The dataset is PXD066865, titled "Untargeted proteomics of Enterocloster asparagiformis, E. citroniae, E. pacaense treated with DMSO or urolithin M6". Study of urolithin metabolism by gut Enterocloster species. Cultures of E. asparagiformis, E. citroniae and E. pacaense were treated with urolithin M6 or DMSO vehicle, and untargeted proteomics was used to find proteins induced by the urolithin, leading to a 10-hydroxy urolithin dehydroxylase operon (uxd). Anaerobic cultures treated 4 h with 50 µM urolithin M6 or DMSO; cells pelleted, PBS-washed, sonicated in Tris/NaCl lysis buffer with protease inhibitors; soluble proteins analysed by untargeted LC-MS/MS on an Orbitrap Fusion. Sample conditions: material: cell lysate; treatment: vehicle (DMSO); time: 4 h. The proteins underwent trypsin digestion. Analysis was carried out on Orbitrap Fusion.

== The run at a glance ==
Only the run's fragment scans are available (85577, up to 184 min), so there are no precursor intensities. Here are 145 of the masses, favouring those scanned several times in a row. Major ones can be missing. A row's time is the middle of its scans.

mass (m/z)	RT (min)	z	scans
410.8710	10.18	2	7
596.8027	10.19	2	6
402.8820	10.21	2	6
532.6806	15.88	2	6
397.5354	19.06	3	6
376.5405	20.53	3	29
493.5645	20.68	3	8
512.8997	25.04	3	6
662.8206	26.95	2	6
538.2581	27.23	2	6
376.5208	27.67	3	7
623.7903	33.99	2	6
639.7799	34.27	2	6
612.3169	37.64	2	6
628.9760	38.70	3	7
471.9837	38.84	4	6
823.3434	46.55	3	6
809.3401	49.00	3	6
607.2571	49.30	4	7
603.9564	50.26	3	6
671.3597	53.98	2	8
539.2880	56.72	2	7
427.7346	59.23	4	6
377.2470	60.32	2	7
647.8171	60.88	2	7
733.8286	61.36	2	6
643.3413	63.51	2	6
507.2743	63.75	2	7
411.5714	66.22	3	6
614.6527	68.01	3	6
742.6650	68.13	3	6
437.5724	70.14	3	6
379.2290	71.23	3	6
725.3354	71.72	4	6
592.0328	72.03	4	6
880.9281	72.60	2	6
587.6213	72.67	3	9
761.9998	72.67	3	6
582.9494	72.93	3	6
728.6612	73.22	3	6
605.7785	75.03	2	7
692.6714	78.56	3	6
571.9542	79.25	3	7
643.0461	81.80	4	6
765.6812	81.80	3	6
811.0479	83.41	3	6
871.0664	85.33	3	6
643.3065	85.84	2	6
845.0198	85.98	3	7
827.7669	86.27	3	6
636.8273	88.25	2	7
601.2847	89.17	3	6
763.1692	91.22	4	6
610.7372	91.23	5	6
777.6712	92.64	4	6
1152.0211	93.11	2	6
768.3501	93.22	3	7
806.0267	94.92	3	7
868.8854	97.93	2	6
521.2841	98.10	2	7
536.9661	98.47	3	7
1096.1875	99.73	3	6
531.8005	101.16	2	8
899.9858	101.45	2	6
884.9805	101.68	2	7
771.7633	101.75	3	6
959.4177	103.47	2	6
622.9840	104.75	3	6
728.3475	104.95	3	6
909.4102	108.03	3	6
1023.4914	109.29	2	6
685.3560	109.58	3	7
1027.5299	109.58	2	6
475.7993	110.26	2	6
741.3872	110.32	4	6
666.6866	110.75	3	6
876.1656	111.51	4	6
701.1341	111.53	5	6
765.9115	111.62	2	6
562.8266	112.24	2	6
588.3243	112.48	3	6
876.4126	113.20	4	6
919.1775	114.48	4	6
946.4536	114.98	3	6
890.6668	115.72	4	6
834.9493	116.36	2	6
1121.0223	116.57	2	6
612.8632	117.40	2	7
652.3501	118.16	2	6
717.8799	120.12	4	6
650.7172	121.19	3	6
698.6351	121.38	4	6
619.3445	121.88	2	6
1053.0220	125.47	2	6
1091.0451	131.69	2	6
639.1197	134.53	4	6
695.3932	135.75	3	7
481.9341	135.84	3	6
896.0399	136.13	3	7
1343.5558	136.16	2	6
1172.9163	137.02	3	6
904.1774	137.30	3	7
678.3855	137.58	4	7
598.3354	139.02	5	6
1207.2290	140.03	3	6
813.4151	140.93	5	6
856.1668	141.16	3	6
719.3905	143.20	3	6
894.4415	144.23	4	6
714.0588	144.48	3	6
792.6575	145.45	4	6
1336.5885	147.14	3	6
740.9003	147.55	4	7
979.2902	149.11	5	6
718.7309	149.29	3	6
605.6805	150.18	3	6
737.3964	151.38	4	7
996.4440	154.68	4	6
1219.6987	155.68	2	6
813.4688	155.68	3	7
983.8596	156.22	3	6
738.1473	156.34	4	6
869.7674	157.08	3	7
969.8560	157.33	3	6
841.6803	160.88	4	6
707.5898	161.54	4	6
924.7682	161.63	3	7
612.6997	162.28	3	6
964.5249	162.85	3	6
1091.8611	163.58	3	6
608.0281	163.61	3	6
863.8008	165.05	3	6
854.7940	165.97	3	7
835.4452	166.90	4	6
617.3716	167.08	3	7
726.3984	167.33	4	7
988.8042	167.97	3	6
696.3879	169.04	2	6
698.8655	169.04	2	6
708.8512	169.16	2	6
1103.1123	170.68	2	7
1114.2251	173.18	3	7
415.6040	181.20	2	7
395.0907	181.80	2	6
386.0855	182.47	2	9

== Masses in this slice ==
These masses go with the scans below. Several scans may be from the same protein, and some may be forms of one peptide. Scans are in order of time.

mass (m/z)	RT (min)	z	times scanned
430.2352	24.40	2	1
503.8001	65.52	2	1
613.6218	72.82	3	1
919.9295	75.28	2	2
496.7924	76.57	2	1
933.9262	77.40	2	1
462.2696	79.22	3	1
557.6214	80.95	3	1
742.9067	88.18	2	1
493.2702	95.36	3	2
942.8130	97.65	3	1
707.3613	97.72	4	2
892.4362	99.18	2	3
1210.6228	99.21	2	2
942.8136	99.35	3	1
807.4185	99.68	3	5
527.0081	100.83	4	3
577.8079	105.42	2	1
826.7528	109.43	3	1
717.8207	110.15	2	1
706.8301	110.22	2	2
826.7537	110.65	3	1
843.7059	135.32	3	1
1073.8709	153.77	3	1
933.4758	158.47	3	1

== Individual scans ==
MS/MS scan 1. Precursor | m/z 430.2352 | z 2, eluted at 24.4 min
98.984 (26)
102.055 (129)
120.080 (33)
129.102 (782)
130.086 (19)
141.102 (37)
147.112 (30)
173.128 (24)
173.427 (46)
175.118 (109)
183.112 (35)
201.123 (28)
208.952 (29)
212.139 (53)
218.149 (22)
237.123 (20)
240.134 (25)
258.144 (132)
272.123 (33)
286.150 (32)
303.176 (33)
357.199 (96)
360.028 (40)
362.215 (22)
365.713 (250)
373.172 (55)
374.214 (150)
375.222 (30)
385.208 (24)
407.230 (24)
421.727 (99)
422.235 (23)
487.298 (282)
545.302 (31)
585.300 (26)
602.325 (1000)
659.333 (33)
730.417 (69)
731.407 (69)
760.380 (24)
Sequences that fit:
1. EKDAQIR, probability 0.40
From: HAMP domain-containing protein (GPL26_29210, A0AA41FRU5, Enterocloster citroniae), if the peptide is right
Fragment assignments: 102.06 a1, 175.12 y1, 240.13 b2-H2O, 258.14 b2, 357.20 y6-NH3++, 365.71 y6++, 373.17 b3, 487.30 y4, 585.30 y5-NH3, 602.33 y5, 730.42 y6

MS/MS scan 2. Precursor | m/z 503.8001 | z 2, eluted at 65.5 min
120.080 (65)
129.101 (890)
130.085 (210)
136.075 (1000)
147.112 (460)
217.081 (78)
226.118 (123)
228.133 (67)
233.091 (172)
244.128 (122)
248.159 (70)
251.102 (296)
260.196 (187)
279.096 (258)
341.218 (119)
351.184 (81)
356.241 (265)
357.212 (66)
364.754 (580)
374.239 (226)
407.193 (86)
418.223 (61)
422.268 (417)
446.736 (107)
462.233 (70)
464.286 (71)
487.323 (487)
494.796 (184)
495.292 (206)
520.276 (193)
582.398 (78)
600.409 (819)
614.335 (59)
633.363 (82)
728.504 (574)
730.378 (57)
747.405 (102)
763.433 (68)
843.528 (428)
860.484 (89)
Sequences that fit:
1. YDKLLNLK, probability 0.99
From: Sugar-binding protein (WMQ36_28055, A0ABV1DFM2, Enterocloster hominis)
Fragment assignments: 129.10 y1-H2O, 130.09 y1-NH3, 136.08 immonium Y, 147.11 y1, 228.13 internal LN, 244.13 internal DK, 251.10 a2, 260.20 y2, 279.10 b2, 341.22 internal LLN, 356.24 y6-NH3++, 357.21 y3-NH3, 364.75 y6++, 374.24 y3, 407.19 b3, 422.27 y7++, 487.32 y4, 494.80 p-H2O++, 495.29 p-NH3++, 520.28 b4, 600.41 y5, 633.36 b5, 728.50 y6, 730.38 b6-NH3, 747.41 b6, 843.53 y7, 860.48 b7

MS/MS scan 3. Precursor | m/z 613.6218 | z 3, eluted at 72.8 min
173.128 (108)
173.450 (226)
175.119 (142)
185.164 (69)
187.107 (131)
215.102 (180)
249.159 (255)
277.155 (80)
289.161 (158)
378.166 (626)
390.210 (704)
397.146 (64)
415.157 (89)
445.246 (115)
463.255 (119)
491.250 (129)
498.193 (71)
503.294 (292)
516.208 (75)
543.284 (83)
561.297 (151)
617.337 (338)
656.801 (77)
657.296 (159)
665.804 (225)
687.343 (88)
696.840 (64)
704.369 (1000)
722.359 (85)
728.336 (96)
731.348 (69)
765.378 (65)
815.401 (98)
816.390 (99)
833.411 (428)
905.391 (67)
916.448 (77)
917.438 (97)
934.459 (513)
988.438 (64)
Sequences that fit:
1. VDYIGGDGQTESNITNR, probability 0.99
From: Sugar-binding protein (WMQ36_28055, A0ABV1DFM2, Enterocloster hominis)
Fragment assignments: 175.12 y1, 187.11 a2, 215.10 b2, 249.16 internal YI-CO, 277.16 internal YI, 289.16 y2, 378.17 b3, 390.21 y3, 463.26 a4, 491.25 b4, 503.29 y4, 617.34 y5, 665.80 y13-H2O++, 687.34 y6-NH3, 704.37 y6, 731.35 y14++, 815.40 y7-H2O, 816.39 y7-NH3, 833.41 y7, 916.45 y8-H2O, 917.44 y8-NH3, 934.46 y8, 988.44 b10-H2O

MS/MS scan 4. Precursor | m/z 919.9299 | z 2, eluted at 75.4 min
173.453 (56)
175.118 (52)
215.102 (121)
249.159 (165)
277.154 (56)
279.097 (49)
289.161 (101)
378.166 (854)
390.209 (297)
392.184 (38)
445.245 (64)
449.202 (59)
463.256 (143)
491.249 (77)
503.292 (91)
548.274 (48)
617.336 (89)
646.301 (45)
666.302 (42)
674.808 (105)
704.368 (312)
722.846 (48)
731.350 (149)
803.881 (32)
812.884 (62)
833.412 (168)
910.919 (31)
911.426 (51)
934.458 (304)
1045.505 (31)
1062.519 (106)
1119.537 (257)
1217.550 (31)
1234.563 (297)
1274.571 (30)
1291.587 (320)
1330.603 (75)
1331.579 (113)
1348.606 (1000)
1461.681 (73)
Same neutral mass as scan 3, at another charge, but 3 min later. The peaks in common include that scan's y2, y3, y4, y5, y6, y7, y8 and y14++.
Sequences that fit:
1. VDYIGGDGQTESNITNR, probability 0.99
From: Sugar-binding protein (WMQ36_28055, A0ABV1DFM2, Enterocloster hominis)
Fragment assignments: 175.12 y1, 215.10 b2, 249.16 internal YI-CO, 277.15 internal YI, 279.10 internal DY, 289.16 y2, 378.17 b3, 390.21 y3, 392.18 internal DYI, 449.20 internal DYIG, 463.26 a4, 491.25 b4, 503.29 y4, 548.27 b5, 617.34 y5, 646.30 y12++, 674.81 y13++, 704.37 y6, 731.35 y14++, 803.88 y15-H2O++, 812.88 y15++, 833.41 y7, 910.92 p-H2O++, 911.43 p-H2O++ M+1, 934.46 y8, 1062.52 y9, 1119.54 y10, 1234.56 y11, 1274.57 y12-NH3, 1291.59 y12, 1330.60 y13-H2O, 1331.58 y13-NH3, 1348.61 y13, 1461.68 y14

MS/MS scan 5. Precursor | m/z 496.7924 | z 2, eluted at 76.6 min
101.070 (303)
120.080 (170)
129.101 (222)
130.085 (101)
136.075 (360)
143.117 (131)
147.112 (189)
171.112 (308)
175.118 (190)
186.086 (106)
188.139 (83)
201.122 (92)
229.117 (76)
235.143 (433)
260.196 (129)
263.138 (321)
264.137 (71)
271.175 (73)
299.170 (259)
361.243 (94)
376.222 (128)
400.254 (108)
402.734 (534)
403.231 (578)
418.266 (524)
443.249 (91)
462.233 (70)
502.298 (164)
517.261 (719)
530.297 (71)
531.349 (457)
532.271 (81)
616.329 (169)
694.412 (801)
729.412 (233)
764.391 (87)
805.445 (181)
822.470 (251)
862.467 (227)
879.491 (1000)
Sequences that fit:
1. LGQYLGTLK, probability 0.99
From: Pyruvate formate-lyase-activating enzyme (pflA, A0A3E2VRC2, Enterocloster citroniae)
Fragment assignments: 101.07 immonium Q, 129.10 y1-H2O, 130.09 y1-NH3, 136.08 immonium Y, 143.12 a2, 147.11 y1, 171.11 b2, 186.09 internal GQ, 201.12 y4-NH3++, 260.20 y2, 271.18 a3, 299.17 b3, 361.24 y3, 400.25 y4-H2O, 402.73 y7-H2O++, 418.27 y4, 462.23 b4, 531.35 y5, 694.41 y6, 805.45 y7-NH3, 822.47 y7, 862.47 y8-NH3, 879.49 y8

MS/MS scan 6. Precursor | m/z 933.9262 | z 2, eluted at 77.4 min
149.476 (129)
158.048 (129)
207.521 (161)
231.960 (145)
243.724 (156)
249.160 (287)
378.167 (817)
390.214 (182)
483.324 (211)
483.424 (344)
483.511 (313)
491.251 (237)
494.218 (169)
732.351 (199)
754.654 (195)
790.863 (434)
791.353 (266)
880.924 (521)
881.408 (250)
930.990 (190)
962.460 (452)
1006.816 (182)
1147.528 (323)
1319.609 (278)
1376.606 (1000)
Sequences that fit:
1. VDYIGGDGQTES[+27.9949]NITNR, probability 0.30
2. VDYIGGDGQT[+27.9949]ESNITNR, probability 0.10
Localization is not certain.
From: Sugar-binding protein (WMQ36_28055, A0ABV1DFM2, Enterocloster hominis), if the peptide is right
Fragment assignments (first sequence): 378.17 b3, 390.21 y3, 491.25 b4, 732.35 y6, 962.46 y8, 1147.53 y10, 1376.61 y13

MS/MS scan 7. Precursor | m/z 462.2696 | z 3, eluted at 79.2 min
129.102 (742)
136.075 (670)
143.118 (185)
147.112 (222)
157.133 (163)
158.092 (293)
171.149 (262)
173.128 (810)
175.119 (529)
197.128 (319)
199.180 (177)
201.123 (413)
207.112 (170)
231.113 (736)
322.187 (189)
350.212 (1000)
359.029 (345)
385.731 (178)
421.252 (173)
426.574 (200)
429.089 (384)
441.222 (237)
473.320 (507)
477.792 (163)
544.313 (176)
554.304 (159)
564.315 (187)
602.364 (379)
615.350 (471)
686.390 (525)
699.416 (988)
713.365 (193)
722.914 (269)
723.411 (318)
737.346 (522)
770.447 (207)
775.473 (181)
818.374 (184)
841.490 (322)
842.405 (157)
Sequences that fit: no reliable match

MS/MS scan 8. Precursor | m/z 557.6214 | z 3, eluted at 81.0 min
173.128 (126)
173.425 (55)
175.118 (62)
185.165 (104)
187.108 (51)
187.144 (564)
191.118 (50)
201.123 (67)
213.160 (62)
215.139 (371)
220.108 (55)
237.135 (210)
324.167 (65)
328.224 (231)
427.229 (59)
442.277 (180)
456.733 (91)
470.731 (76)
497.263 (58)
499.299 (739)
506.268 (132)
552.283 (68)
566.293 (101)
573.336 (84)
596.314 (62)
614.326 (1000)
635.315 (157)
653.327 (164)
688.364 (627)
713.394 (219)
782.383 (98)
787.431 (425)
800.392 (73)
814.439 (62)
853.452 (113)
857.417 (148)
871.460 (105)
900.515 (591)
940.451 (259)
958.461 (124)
Sequences that fit:
1. VHSIESFGTVDGPGIR, probability 0.99
From: Pyruvate formate-lyase-activating enzyme (pflA, A0A3E2VRC2, Enterocloster citroniae)
Fragment assignments: 173.13 internal SI-CO, 175.12 y1, 201.12 internal SI, 237.14 b2, 324.17 b3, 427.23 y9-H2O++, 442.28 y4, 470.73 b9-H2O++, 499.30 y5, 566.29 b5, 596.31 y6-H2O, 614.33 y6, 635.32 b6-H2O, 653.33 b6, 713.39 y7, 782.38 b7-H2O, 800.39 b7, 814.44 y8, 853.45 y9-H2O, 857.42 b8, 871.46 y9, 940.45 b9-H2O, 958.46 b9

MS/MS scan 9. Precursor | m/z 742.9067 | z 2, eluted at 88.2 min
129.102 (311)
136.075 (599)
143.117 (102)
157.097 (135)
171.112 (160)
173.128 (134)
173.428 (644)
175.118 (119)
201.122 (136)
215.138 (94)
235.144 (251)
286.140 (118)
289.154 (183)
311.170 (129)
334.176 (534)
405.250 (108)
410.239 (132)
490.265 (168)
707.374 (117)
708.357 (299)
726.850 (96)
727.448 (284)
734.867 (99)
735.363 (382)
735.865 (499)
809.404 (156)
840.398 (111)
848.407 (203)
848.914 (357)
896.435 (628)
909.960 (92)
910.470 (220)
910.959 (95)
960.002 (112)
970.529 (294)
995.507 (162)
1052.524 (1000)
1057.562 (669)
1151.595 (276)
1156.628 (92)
Sequences that fit:
1. GGITVSGGEPLTQIR, probability 0.90
From: Pyruvate formate-lyase-activating enzyme (pflA, A0A3E2VRC2, Enterocloster citroniae)
Fragment assignments: 175.12 y1, 311.17 b4-H2O, 410.24 b5-H2O, 727.45 y6, 970.53 y9, 1057.56 y10, 1156.63 y11
Apparently also in the isolation window: VAYVGVSTPESFTK, charge 2, m/z 742.89; its peaks: 171.11 b2, 334.18 b3, 490.27 b5, 708.36 y6, 809.40 y7, 896.44 y8, 995.51 y9, 1052.52 y10, 1151.60 y11

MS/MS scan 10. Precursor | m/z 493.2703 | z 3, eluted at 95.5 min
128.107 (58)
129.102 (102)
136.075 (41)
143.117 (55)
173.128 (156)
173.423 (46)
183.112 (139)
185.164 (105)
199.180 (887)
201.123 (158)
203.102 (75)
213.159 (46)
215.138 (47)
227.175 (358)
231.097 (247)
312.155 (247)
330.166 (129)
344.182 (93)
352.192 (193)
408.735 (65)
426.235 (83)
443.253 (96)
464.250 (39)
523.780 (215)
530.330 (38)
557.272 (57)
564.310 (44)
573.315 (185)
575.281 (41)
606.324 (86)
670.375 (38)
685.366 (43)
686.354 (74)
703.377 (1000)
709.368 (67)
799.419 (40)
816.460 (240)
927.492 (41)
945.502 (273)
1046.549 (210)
Sequences that fit: no reliable match

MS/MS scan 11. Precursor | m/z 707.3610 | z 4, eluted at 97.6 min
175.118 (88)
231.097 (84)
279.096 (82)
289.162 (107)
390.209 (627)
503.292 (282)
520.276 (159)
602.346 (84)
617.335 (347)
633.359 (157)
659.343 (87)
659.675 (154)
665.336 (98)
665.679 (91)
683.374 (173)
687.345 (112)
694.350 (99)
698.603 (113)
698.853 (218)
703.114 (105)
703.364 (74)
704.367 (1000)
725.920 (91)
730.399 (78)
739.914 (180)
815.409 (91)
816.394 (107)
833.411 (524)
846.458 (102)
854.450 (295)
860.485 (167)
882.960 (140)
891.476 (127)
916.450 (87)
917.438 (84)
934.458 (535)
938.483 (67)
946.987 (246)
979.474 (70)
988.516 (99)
Relative to scan 4, this peptide measures about 987.57 Da heavier. Recurring here: that scan's y1, y2, y3, y4, y5, y6, y7 and y8.
Sequences that fit:
1. YDKLLNLKVDYIGGDGQTESNITNR, probability 0.99
From: Sugar-binding protein (WMQ36_28055, A0ABV1DFM2, Enterocloster hominis)
Fragment assignments: 175.12 y1, 231.10 internal TE, 279.10 b2, 289.16 y2, 390.21 y3, 503.29 y4, 520.28 b4, 617.34 y5, 633.36 b5, 683.37 b11++, 687.35 y6-NH3, 704.37 y6, 739.91 b12++, 833.41 y7, 854.45 b15++, 860.49 b7, 882.96 b16++, 916.45 y8-H2O, 917.44 y8-NH3, 934.46 y8, 938.48 b17-NH3++, 946.99 b17++, 988.52 b18-H2O++

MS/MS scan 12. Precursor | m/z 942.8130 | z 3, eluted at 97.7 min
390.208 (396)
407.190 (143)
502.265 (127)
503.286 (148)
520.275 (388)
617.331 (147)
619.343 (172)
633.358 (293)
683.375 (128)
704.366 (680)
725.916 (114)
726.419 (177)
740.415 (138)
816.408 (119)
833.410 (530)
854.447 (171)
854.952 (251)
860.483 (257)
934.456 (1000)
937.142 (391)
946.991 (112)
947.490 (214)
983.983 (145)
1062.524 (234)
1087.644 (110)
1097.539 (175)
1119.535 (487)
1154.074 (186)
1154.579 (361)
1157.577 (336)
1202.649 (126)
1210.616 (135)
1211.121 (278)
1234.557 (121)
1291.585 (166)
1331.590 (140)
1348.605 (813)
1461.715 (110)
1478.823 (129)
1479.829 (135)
Same neutral mass as scan 11, at another charge and at about the same time. The peaks in common include that scan's b15++, b17++, y3, y4, y5, y6, y7 and y8.
Sequences that fit:
1. YDKLLNLKVDYIGGDGQTESNITNR, probability 0.99
From: Sugar-binding protein (WMQ36_28055, A0ABV1DFM2, Enterocloster hominis)
Fragment assignments: 390.21 y3, 407.19 b3, 502.27 b4-H2O, 503.29 y4, 520.28 b4, 617.33 y5, 633.36 b5, 683.38 b11++, 704.37 y6, 833.41 y7, 854.45 b15++, 854.95 b15++ M+1, 860.48 b7, 934.46 y8, 937.14 p-NH3+++, 946.99 b17++, 947.49 b17++ M+1, 983.98 y18++, 1062.52 y9, 1087.64 b9, 1097.54 y20++, 1119.54 y10, 1154.07 y21++, 1154.58 y21++ M+1, 1210.62 y22++, 1211.12 y22++ M+1, 1234.56 y11, 1291.59 y12, 1331.59 y13-NH3, 1348.61 y13, 1478.82 b12, 1479.83 b12 M+1

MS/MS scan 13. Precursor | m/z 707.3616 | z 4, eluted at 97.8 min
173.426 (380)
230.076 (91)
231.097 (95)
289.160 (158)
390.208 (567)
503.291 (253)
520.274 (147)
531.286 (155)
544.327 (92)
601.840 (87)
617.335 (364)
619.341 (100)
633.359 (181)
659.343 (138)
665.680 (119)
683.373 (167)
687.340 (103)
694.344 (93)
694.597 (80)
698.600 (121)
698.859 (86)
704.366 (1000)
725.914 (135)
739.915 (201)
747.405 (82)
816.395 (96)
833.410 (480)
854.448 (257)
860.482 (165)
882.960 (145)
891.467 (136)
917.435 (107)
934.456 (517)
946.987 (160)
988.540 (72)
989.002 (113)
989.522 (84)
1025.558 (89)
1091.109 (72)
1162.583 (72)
The same neutral mass as scan 12, at another charge and at about the same time. The peaks in common include scan 12's b15++, b17++, y3, y4, y5, y6, y7 and y8.
Sequences that fit:
1. YDKLLNLKVDYIGGDGQTESNITNR, probability 0.99
From: Sugar-binding protein (WMQ36_28055, A0ABV1DFM2, Enterocloster hominis)
Fragment assignments: 230.08 internal GGD, 231.10 internal TE, 289.16 y2, 390.21 y3, 503.29 y4, 520.27 b4, 544.33 b9++, 601.84 b10++, 617.34 y5, 633.36 b5, 683.37 b11++, 687.34 y6-NH3, 704.37 y6, 739.92 b12++, 747.41 b6, 833.41 y7, 854.45 b15++, 860.48 b7, 882.96 b16++, 917.44 y8-NH3, 934.46 y8, 946.99 b17++, 989.00 b18-NH3++

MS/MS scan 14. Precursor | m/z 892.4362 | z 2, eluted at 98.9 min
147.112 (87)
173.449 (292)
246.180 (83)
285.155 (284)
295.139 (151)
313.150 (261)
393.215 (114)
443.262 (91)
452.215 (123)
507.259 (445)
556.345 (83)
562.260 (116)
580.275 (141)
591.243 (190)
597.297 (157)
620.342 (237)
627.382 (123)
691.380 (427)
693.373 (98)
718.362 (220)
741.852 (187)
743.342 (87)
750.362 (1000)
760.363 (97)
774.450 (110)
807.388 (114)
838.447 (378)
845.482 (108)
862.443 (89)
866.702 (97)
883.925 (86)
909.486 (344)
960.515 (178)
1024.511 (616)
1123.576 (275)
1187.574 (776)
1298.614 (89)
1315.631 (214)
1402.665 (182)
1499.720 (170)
Sequences that fit:
1. LGNPSQYDAFAINM[+15.9949]VK, probability 0.99
From: Sugar-binding protein (WMQ36_28055, A0ABV1DFM2, Enterocloster hominis)
Fragment assignments: 147.11 y1, 246.18 y2, 285.16 b3, 295.14 internal PSQ-H2O, 313.15 internal PSQ, 393.22 y3, 443.26 y4-CH4SO, 452.22 b5-NH3, 507.26 y4, 556.35 y5-CH4SO, 580.28 b6-NH3, 591.24 internal PSQYD, 597.30 b6, 620.34 y5, 627.38 y6-CH4SO, 691.38 y6, 718.36 y13-CH4SO++, 741.85 y13-NH3++, 743.34 b7-NH3, 750.36 y13++, 760.36 b7, 774.45 y7-CH4SO, 807.39 y14++, 838.45 y7, 845.48 y8-CH4SO, 883.93 p-NH3++, 909.49 y8, 960.52 y9-CH4SO, 1024.51 y9, 1123.58 y10-CH4SO, 1187.57 y10, 1298.61 y11-NH3, 1315.63 y11, 1402.67 y12, 1499.72 y13

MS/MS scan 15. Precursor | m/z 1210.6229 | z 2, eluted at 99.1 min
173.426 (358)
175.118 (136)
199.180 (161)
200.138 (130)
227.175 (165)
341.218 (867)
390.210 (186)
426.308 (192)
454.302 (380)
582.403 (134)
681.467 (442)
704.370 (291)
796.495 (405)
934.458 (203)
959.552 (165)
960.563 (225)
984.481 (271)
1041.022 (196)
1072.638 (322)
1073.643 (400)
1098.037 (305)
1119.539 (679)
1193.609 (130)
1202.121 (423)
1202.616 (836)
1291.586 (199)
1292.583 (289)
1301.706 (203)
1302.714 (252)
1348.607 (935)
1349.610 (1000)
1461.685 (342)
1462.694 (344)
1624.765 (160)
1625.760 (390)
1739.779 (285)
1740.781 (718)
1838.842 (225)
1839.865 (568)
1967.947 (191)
Against scan 11, the neutral mass is about 406.18 Da lighter. Recurring here: scan 11's y1, y3, y6 and y8. Moved by the same mass: scan 11's b5 to 227.18 (b2 here), b7 to 454.30 (b4 here).
Sequences that fit:
1. LLNLKVDYIGGDGQTESNITNR, probability 0.99
From: Sugar-binding protein (WMQ36_28055, A0ABV1DFM2, Enterocloster hominis)
Fragment assignments: 175.12 y1, 199.18 a2, 227.18 b2, 341.22 b3, 390.21 y3, 426.31 a4, 454.30 b4, 582.40 b5, 681.47 b6, 704.37 y6, 796.50 b7, 934.46 y8, 959.55 b8, 1072.64 b9, 1073.64 b9 M+1, 1119.54 y10, 1202.12 p-NH3++, 1202.62 p-NH3++ M+1, 1291.59 y12, 1292.58 y12 M+1, 1301.71 b12, 1302.71 b12 M+1, 1348.61 y13, 1349.61 y13 M+1, 1461.69 y14, 1462.69 y14 M+1, 1624.77 y15, 1739.78 y16, 1838.84 y17

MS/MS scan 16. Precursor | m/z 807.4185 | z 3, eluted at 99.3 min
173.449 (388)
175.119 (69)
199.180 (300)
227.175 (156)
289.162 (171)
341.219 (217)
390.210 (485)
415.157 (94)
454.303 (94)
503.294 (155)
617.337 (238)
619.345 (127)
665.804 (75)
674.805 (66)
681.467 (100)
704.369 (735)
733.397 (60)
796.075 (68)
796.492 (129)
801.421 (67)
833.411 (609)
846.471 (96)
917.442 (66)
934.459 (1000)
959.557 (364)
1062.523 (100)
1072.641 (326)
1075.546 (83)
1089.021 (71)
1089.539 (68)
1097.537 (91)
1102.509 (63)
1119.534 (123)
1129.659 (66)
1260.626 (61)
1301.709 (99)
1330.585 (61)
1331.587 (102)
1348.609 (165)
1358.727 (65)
The same neutral mass as scan 15, at another charge and at about the same time. Shared peaks include that scan's b9, b12, y1, y3, y6, y8, y10 and y13.
Sequences that fit:
1. LLNLKVDYIGGDGQTESNITNR, probability 0.99
From: Sugar-binding protein (WMQ36_28055, A0ABV1DFM2, Enterocloster hominis)
Fragment assignments: 175.12 y1, 199.18 a2, 227.18 b2, 289.16 y2, 341.22 b3, 390.21 y3, 454.30 b4, 503.29 y4, 617.34 y5, 665.80 y13-H2O++, 674.81 y13++, 681.47 b6, 704.37 y6, 796.49 b7, 801.42 p-H2O+++, 833.41 y7, 934.46 y8, 959.56 b8, 1062.52 y9, 1072.64 b9, 1089.02 y20-NH3++, 1097.54 y20++, 1102.51 y10-NH3, 1119.53 y10, 1129.66 b10, 1301.71 b12, 1331.59 y13-NH3, 1348.61 y13, 1358.73 b13

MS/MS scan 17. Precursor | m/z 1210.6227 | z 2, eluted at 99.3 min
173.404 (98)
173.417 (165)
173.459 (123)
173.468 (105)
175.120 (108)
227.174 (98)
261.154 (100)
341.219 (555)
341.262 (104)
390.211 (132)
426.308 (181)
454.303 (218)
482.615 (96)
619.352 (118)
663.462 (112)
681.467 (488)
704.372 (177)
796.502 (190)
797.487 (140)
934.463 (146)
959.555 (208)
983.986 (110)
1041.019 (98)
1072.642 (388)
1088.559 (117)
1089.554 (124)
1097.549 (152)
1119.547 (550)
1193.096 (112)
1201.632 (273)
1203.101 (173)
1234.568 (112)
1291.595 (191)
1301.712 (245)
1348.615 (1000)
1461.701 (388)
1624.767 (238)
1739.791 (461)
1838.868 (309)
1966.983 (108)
The same precursor as scan 15 and at about the same time. The peaks in common include that scan's y8, y10, y12, y13, y14, y15, y16 and y17.
Sequences that fit:
1. LLNLKVDYIGGDGQTESNITNR, probability 0.99
From: Sugar-binding protein (WMQ36_28055, A0ABV1DFM2, Enterocloster hominis)
Fragment assignments: 175.12 y1, 227.17 b2, 341.22 b3, 390.21 y3, 426.31 a4, 454.30 b4, 663.46 b6-H2O, 681.47 b6, 704.37 y6, 796.50 b7, 934.46 y8, 959.56 b8, 983.99 y18++, 1072.64 b9, 1097.55 y20++, 1119.55 y10, 1201.63 p-H2O++, 1234.57 y11, 1291.60 y12, 1301.71 b12, 1348.62 y13, 1461.70 y14, 1624.77 y15, 1739.79 y16, 1838.87 y17, 1966.98 y18

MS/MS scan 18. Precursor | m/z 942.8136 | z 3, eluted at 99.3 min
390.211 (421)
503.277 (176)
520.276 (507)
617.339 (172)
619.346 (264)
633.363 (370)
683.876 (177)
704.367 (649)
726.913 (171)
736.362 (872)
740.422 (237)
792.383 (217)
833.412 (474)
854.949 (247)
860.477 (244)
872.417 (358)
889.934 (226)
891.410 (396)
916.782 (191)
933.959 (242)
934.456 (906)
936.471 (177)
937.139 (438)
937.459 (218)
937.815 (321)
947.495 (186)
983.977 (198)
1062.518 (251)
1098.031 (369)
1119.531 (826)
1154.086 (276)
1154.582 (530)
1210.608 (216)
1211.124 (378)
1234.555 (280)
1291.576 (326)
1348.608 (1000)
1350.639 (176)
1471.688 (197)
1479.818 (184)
Same neutral mass as scan 13, at another charge. The peaks in common include scan 13's b4, b5, b7, y3, y5, y6, y7 and y8.
Sequences that fit:
1. YDKLLNLKVDYIGGDGQTESNITNR, probability 0.99
From: Sugar-binding protein (WMQ36_28055, A0ABV1DFM2, Enterocloster hominis)
Fragment assignments: 390.21 y3, 520.28 b4, 617.34 y5, 633.36 b5, 704.37 y6, 833.41 y7, 860.48 b7, 934.46 y8, 937.14 p-NH3+++, 983.98 y18++, 1062.52 y9, 1119.53 y10, 1154.09 y21++, 1154.58 y21++ M+1, 1210.61 y22++, 1234.56 y11, 1291.58 y12, 1348.61 y13

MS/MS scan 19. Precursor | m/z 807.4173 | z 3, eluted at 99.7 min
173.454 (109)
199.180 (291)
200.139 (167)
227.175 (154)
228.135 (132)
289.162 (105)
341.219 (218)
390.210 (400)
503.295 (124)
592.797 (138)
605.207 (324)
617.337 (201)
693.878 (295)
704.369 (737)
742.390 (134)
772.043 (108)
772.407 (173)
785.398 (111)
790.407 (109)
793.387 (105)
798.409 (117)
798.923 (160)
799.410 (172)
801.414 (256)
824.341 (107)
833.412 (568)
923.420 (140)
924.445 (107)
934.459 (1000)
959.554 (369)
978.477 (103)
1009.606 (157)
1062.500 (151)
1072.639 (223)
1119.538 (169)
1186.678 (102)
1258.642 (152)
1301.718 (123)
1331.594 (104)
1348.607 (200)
Same neutral mass as scan 17, at another charge and at about the same time. Recurring here: that scan's b8, b9, b12, y3, y6, y8, y10 and y13.
Sequences that fit:
1. LLNLKVDYIGGDGQTESNITNR, probability 0.99
From: Sugar-binding protein (WMQ36_28055, A0ABV1DFM2, Enterocloster hominis)
Fragment assignments: 199.18 a2, 200.14 internal LN-CO, 227.18 b2, 228.14 internal LN, 289.16 y2, 341.22 b3, 390.21 y3, 503.30 y4, 617.34 y5, 704.37 y6, 801.41 p-H2O+++, 833.41 y7, 934.46 y8, 959.55 b8, 1072.64 b9, 1119.54 y10, 1186.68 b11, 1301.72 b12, 1331.59 y13-NH3, 1348.61 y13

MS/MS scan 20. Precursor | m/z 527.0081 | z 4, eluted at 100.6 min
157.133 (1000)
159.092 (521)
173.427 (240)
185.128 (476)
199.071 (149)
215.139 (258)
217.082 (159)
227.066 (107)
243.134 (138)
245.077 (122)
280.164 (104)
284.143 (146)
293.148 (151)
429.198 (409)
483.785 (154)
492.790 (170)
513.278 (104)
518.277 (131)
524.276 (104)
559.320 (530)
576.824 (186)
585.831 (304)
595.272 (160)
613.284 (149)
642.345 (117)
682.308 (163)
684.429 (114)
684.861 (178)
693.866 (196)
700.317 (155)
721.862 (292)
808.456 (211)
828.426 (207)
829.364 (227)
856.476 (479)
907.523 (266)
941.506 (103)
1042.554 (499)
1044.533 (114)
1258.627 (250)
Sequences that fit: unassigned

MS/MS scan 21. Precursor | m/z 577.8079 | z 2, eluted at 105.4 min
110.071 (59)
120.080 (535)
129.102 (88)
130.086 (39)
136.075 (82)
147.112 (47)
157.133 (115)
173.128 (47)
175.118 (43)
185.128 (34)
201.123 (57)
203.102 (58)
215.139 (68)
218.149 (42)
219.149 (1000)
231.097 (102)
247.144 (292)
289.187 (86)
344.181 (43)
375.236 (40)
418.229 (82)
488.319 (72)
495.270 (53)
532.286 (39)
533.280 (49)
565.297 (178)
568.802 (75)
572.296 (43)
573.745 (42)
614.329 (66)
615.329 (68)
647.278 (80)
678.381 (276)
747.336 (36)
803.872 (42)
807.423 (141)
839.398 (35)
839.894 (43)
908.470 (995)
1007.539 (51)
Sequences that fit:
1. FVTELFEAAK, probability 0.99
From: Pyruvate formate-lyase-activating enzyme (pflA, A0A3E2VRC2, Enterocloster citroniae)
Fragment assignments: 120.08 immonium F, 129.10 y1-H2O, 130.09 y1-NH3, 147.11 y1, 201.12 y2-NH3, 203.10 internal TE-CO, 218.15 y2, 219.15 a2, 231.10 internal TE, 247.14 b2, 289.19 y3, 344.18 internal TEL, 418.23 y4, 495.27 y9-H2O++, 565.30 y5, 568.80 p-H2O++, 678.38 y6, 807.42 y7, 908.47 y8, 1007.54 y9

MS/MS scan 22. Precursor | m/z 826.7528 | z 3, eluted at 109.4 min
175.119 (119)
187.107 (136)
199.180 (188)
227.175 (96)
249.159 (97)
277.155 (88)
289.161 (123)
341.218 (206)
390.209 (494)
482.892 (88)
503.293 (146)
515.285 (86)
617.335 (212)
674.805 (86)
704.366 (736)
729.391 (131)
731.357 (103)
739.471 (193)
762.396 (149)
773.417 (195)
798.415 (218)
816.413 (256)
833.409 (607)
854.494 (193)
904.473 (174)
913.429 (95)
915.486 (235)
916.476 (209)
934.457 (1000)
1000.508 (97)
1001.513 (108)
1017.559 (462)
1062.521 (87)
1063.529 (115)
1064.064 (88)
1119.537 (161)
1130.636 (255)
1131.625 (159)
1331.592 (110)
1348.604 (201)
Compared with scan 16, this peptide measures about 58.00 Da heavier. The peaks in common include scan 16's y5, y6, y7, y8, y9, y10, y13 and y13++. Moved by the same mass: scan 16's b6 to 739.47, b7 to 854.49, b8 to 1017.56, b9 to 1130.64.
Sequences that fit:
1. LLNLK[+58.0055]VDYIGGDGQTESNITNR, probability 0.70
From: Sugar-binding protein (WMQ36_28055, A0ABV1DFM2, Enterocloster hominis), if the peptide is right
Fragment assignments: 175.12 y1, 199.18 a2, 227.18 b2, 249.16 internal YI-CO, 277.16 internal YI, 289.16 y2, 341.22 b3, 390.21 y3, 503.29 y4, 617.34 y5, 674.81 y13++, 704.37 y6, 739.47 b6, 833.41 y7, 854.49 b7, 934.46 y8, 1017.56 b8, 1062.52 y9, 1063.53 y9 M+1, 1119.54 y10, 1130.64 b9, 1348.60 y13

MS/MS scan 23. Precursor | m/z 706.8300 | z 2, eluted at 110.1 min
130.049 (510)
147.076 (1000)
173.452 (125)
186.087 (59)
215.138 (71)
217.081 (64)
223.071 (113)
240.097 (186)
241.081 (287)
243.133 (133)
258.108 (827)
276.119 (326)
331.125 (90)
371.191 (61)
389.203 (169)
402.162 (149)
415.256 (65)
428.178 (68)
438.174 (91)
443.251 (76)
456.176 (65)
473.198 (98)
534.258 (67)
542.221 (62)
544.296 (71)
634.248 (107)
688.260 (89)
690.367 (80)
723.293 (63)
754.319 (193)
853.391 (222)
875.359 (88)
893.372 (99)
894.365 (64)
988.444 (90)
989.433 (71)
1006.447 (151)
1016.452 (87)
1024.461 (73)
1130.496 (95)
Sequences that fit:
1. TDNAASYTSLLEQ, probability 0.99
From: Sugar-binding protein (WMQ36_28055, A0ABV1DFM2, Enterocloster hominis)
Fragment assignments: 130.05 y1-NH3, 147.08 y1, 186.09 internal NA, 215.14 internal LE-CO, 217.08 b2, 243.13 internal LE, 258.11 y2-H2O, 276.12 y2, 331.13 b3, 371.19 y3-H2O, 389.20 y3, 402.16 b4, 415.26 internal TSLL, 443.25 internal SLLE, 456.18 b5-NH3, 473.20 b5, 542.22 b6-H2O, 690.37 y6, 723.29 b7, 1006.45 b10-H2O, 1024.46 b10

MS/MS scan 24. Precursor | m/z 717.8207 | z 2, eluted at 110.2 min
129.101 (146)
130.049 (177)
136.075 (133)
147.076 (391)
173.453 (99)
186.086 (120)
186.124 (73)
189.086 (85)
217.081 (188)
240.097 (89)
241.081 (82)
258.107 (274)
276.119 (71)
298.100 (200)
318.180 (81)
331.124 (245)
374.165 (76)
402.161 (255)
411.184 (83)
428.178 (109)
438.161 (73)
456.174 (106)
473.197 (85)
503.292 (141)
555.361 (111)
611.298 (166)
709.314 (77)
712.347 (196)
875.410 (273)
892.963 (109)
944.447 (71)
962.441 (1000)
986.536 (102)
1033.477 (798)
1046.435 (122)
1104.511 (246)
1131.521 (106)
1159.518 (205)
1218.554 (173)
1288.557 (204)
Relative to scan 23, this peptide measures about 21.98 Da heavier. Recurring here: that scan's b2, b3, b4, b5 and y1. Moved by the same mass: that scan's y2 to 298.10, y3 to 411.18, y6 to 712.35.
Sequences that fit:
1. TDNAASYTSLLEQ and a sodium ion in place of a proton (+21.982 Da), position not fixed by the fragments, probability 0.90
From: Sugar-binding protein (WMQ36_28055, A0ABV1DFM2, Enterocloster hominis)
Fragment assignments: 130.05 y1-NH3, 136.08 immonium Y, 147.08 y1, 186.09 internal NA, 189.09 a2, 217.08 b2, 298.10 y2, 331.12 b3, 374.17 a4, 402.16 b4, 411.18 y3, 456.17 b5-NH3, 473.20 b5, 611.30 y5, 712.35 y6, 875.41 y7, 962.44 y8, 1033.48 y9, 1104.51 y10, 1218.55 y11, 1288.56 b12

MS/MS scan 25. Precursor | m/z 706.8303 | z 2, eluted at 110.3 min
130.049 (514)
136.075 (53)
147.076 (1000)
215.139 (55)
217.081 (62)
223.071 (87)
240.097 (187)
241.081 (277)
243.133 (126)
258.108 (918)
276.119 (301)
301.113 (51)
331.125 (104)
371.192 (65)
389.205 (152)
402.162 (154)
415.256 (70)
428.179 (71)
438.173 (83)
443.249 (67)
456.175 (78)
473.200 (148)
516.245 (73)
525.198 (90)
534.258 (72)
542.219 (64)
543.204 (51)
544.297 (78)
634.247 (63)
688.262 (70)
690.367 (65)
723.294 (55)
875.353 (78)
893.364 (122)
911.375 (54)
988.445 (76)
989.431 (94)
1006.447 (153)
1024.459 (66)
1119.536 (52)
The same precursor as scan 23 and at about the same time. Recurring here: that scan's b4, b5, b7, b10, y1, y2, y3 and y6.
Sequences that fit:
1. TDNAASYTSLLEQ, probability 0.99
From: Sugar-binding protein (WMQ36_28055, A0ABV1DFM2, Enterocloster hominis)
Fragment assignments: 130.05 y1-NH3, 136.08 immonium Y, 147.08 y1, 215.14 internal LE-CO, 217.08 b2, 243.13 internal LE, 258.11 y2-H2O, 276.12 y2, 301.11 internal DNA, 331.13 b3, 371.19 y3-H2O, 389.21 y3, 402.16 b4, 415.26 internal TSLL, 443.25 internal SLLE, 456.18 b5-NH3, 473.20 b5, 542.22 b6-H2O, 543.20 b6-NH3, 690.37 y6, 723.29 b7, 893.36 b9-H2O, 911.38 b9, 1006.45 b10-H2O, 1024.46 b10, 1119.54 b11-H2O

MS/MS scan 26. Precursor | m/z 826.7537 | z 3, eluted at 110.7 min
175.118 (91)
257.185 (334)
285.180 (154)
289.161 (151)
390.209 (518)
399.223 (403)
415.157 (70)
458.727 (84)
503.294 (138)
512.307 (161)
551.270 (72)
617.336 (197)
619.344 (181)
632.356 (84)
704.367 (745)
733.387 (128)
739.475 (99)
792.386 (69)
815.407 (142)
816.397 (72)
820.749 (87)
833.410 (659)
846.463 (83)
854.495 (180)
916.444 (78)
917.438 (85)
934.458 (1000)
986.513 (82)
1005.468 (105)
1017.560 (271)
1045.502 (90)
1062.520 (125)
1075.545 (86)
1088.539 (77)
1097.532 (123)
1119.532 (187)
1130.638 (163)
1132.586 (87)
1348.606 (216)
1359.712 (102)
Sequences that fit: none found

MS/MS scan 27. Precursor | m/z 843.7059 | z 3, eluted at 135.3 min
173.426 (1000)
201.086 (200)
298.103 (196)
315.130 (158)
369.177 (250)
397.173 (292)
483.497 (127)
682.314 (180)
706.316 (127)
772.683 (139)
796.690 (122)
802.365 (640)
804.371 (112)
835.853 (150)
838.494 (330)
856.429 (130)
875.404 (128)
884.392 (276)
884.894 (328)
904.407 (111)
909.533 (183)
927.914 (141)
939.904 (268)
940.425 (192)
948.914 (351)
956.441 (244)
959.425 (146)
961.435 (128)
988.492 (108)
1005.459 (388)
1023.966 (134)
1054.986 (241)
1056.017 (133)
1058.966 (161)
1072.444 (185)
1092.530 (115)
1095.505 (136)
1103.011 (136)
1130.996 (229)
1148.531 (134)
Sequences that fit: no peptide assigned

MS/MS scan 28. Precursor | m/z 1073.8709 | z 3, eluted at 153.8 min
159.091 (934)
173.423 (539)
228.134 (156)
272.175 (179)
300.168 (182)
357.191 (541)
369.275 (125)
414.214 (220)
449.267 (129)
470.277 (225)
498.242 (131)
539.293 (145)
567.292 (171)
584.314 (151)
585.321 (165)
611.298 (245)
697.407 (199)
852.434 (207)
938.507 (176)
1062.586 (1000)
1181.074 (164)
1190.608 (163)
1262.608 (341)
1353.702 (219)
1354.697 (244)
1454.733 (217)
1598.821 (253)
Sequences that fit:
1. AVWLNIYNSADNFLGSTYQPLLQK[+58.0055]YDK, probability 0.35
From: Sugar-binding protein (WMQ36_28055, A0ABV1DFM2, Enterocloster hominis), if the peptide is right
Fragment assignments: 159.09 immonium W, 228.13 internal LN, 272.18 internal WL-CO, 300.17 internal WL, 357.19 b3, 414.21 internal WLN, 470.28 b4, 567.29 b5-NH3, 584.31 b5, 611.30 y4, 697.41 b6, 852.43 y6, 1062.59 y8, 1353.70 y10, 1354.70 y10 M+1, 1454.73 y11, 1598.82 y13

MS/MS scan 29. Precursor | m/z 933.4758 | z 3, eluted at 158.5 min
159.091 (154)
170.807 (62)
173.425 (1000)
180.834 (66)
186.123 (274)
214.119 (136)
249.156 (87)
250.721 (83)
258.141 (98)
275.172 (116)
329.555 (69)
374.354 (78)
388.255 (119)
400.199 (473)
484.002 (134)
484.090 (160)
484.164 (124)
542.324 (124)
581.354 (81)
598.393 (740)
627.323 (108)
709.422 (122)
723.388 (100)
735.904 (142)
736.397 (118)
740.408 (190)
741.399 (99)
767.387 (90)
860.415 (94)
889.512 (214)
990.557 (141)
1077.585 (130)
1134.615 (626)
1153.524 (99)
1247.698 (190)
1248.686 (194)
Sequences that fit:
1. [+43.0058]-AVWLNIYNSADNFLGSTYQPLLQK, probability 0.85
From: Sugar-binding protein (WMQ36_28055, A0ABV1DFM2, Enterocloster hominis)
Fragment assignments: 159.09 immonium W, 186.12 a2, 214.12 b2, 258.14 y2-NH3, 275.17 y2, 388.26 y3, 400.20 b3, 598.39 y5, 627.32 b5, 709.42 y6-NH3, 723.39 b6-NH3, 740.41 b6, 889.51 y7, 990.56 y8, 1077.59 y9, 1134.62 y10, 1247.70 y11

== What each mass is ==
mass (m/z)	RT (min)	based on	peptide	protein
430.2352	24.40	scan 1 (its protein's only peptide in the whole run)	EKDAQIR (only a guess)	HAMP domain-containing protein (A0AA41FRU5), if the peptide is right (rests on one peptide)
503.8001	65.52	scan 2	YDKLLNLK	Sugar-binding protein (A0ABV1DFM2)
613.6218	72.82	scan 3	VDYIGGDGQTESNITNR	Sugar-binding protein (A0ABV1DFM2)
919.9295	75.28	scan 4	VDYIGGDGQTESNITNR	Sugar-binding protein (A0ABV1DFM2)
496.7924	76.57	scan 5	LGQYLGTLK	pflA
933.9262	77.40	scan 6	VDYIGGDGQTES[+27.9949]NITNR (only a guess)	Sugar-binding protein (A0ABV1DFM2), if the peptide is right
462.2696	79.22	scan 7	unknown	-
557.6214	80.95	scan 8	VHSIESFGTVDGPGIR	pflA
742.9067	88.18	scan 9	GGITVSGGEPLTQIR	pflA
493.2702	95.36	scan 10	unknown	-
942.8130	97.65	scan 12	YDKLLNLKVDYIGGDGQTESNITNR	Sugar-binding protein (A0ABV1DFM2)
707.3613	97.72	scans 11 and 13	YDKLLNLKVDYIGGDGQTESNITNR	Sugar-binding protein (A0ABV1DFM2)
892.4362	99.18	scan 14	LGNPSQYDAFAINM[+15.9949]VK	Sugar-binding protein (A0ABV1DFM2)
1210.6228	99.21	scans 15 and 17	LLNLKVDYIGGDGQTESNITNR	Sugar-binding protein (A0ABV1DFM2)
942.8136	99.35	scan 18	YDKLLNLKVDYIGGDGQTESNITNR	Sugar-binding protein (A0ABV1DFM2)
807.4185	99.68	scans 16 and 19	LLNLKVDYIGGDGQTESNITNR	Sugar-binding protein (A0ABV1DFM2)
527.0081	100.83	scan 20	unknown	-
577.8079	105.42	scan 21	FVTELFEAAK	pflA
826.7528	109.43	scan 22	LLNLK[+58.0055]VDYIGGDGQTESNITNR (uncertain)	Sugar-binding protein (A0ABV1DFM2), if the peptide is right
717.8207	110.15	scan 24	TDNAASYTSLLEQ, carrying a sodium ion in place of a proton (+21.982 Da) at an undetermined site	Sugar-binding protein (A0ABV1DFM2)
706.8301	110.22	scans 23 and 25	TDNAASYTSLLEQ	Sugar-binding protein (A0ABV1DFM2)
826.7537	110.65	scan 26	unknown	-
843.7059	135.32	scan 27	unknown	-
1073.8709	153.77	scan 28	AVWLNIYNSADNFLGSTYQPLLQK[+58.0055]YDK (only a guess)	Sugar-binding protein (A0ABV1DFM2), if the peptide is right
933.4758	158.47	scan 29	[+43.0058]-AVWLNIYNSADNFLGSTYQPLLQK	Sugar-binding protein (A0ABV1DFM2)

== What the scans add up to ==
- Scans 2, 3, 4, 11, 12, 13, 14, 15, 16, 17, 18, 19, 23, 24, 25 and 29: 7 peptides of Sugar-binding protein (WMQ36_28055, A0ABV1DFM2, Enterocloster hominis). These scans cover residues 76-153 of its 153 residues. Scans 6, 22 and 28 may belong here too.
- Scans 5, 8, 9 and 21: 4 peptides of Pyruvate formate-lyase-activating enzyme (pflA, A0A3E2VRC2, Enterocloster citroniae). These scans cover residues 5-20, 68-92 and 185-193 of its 250 residues.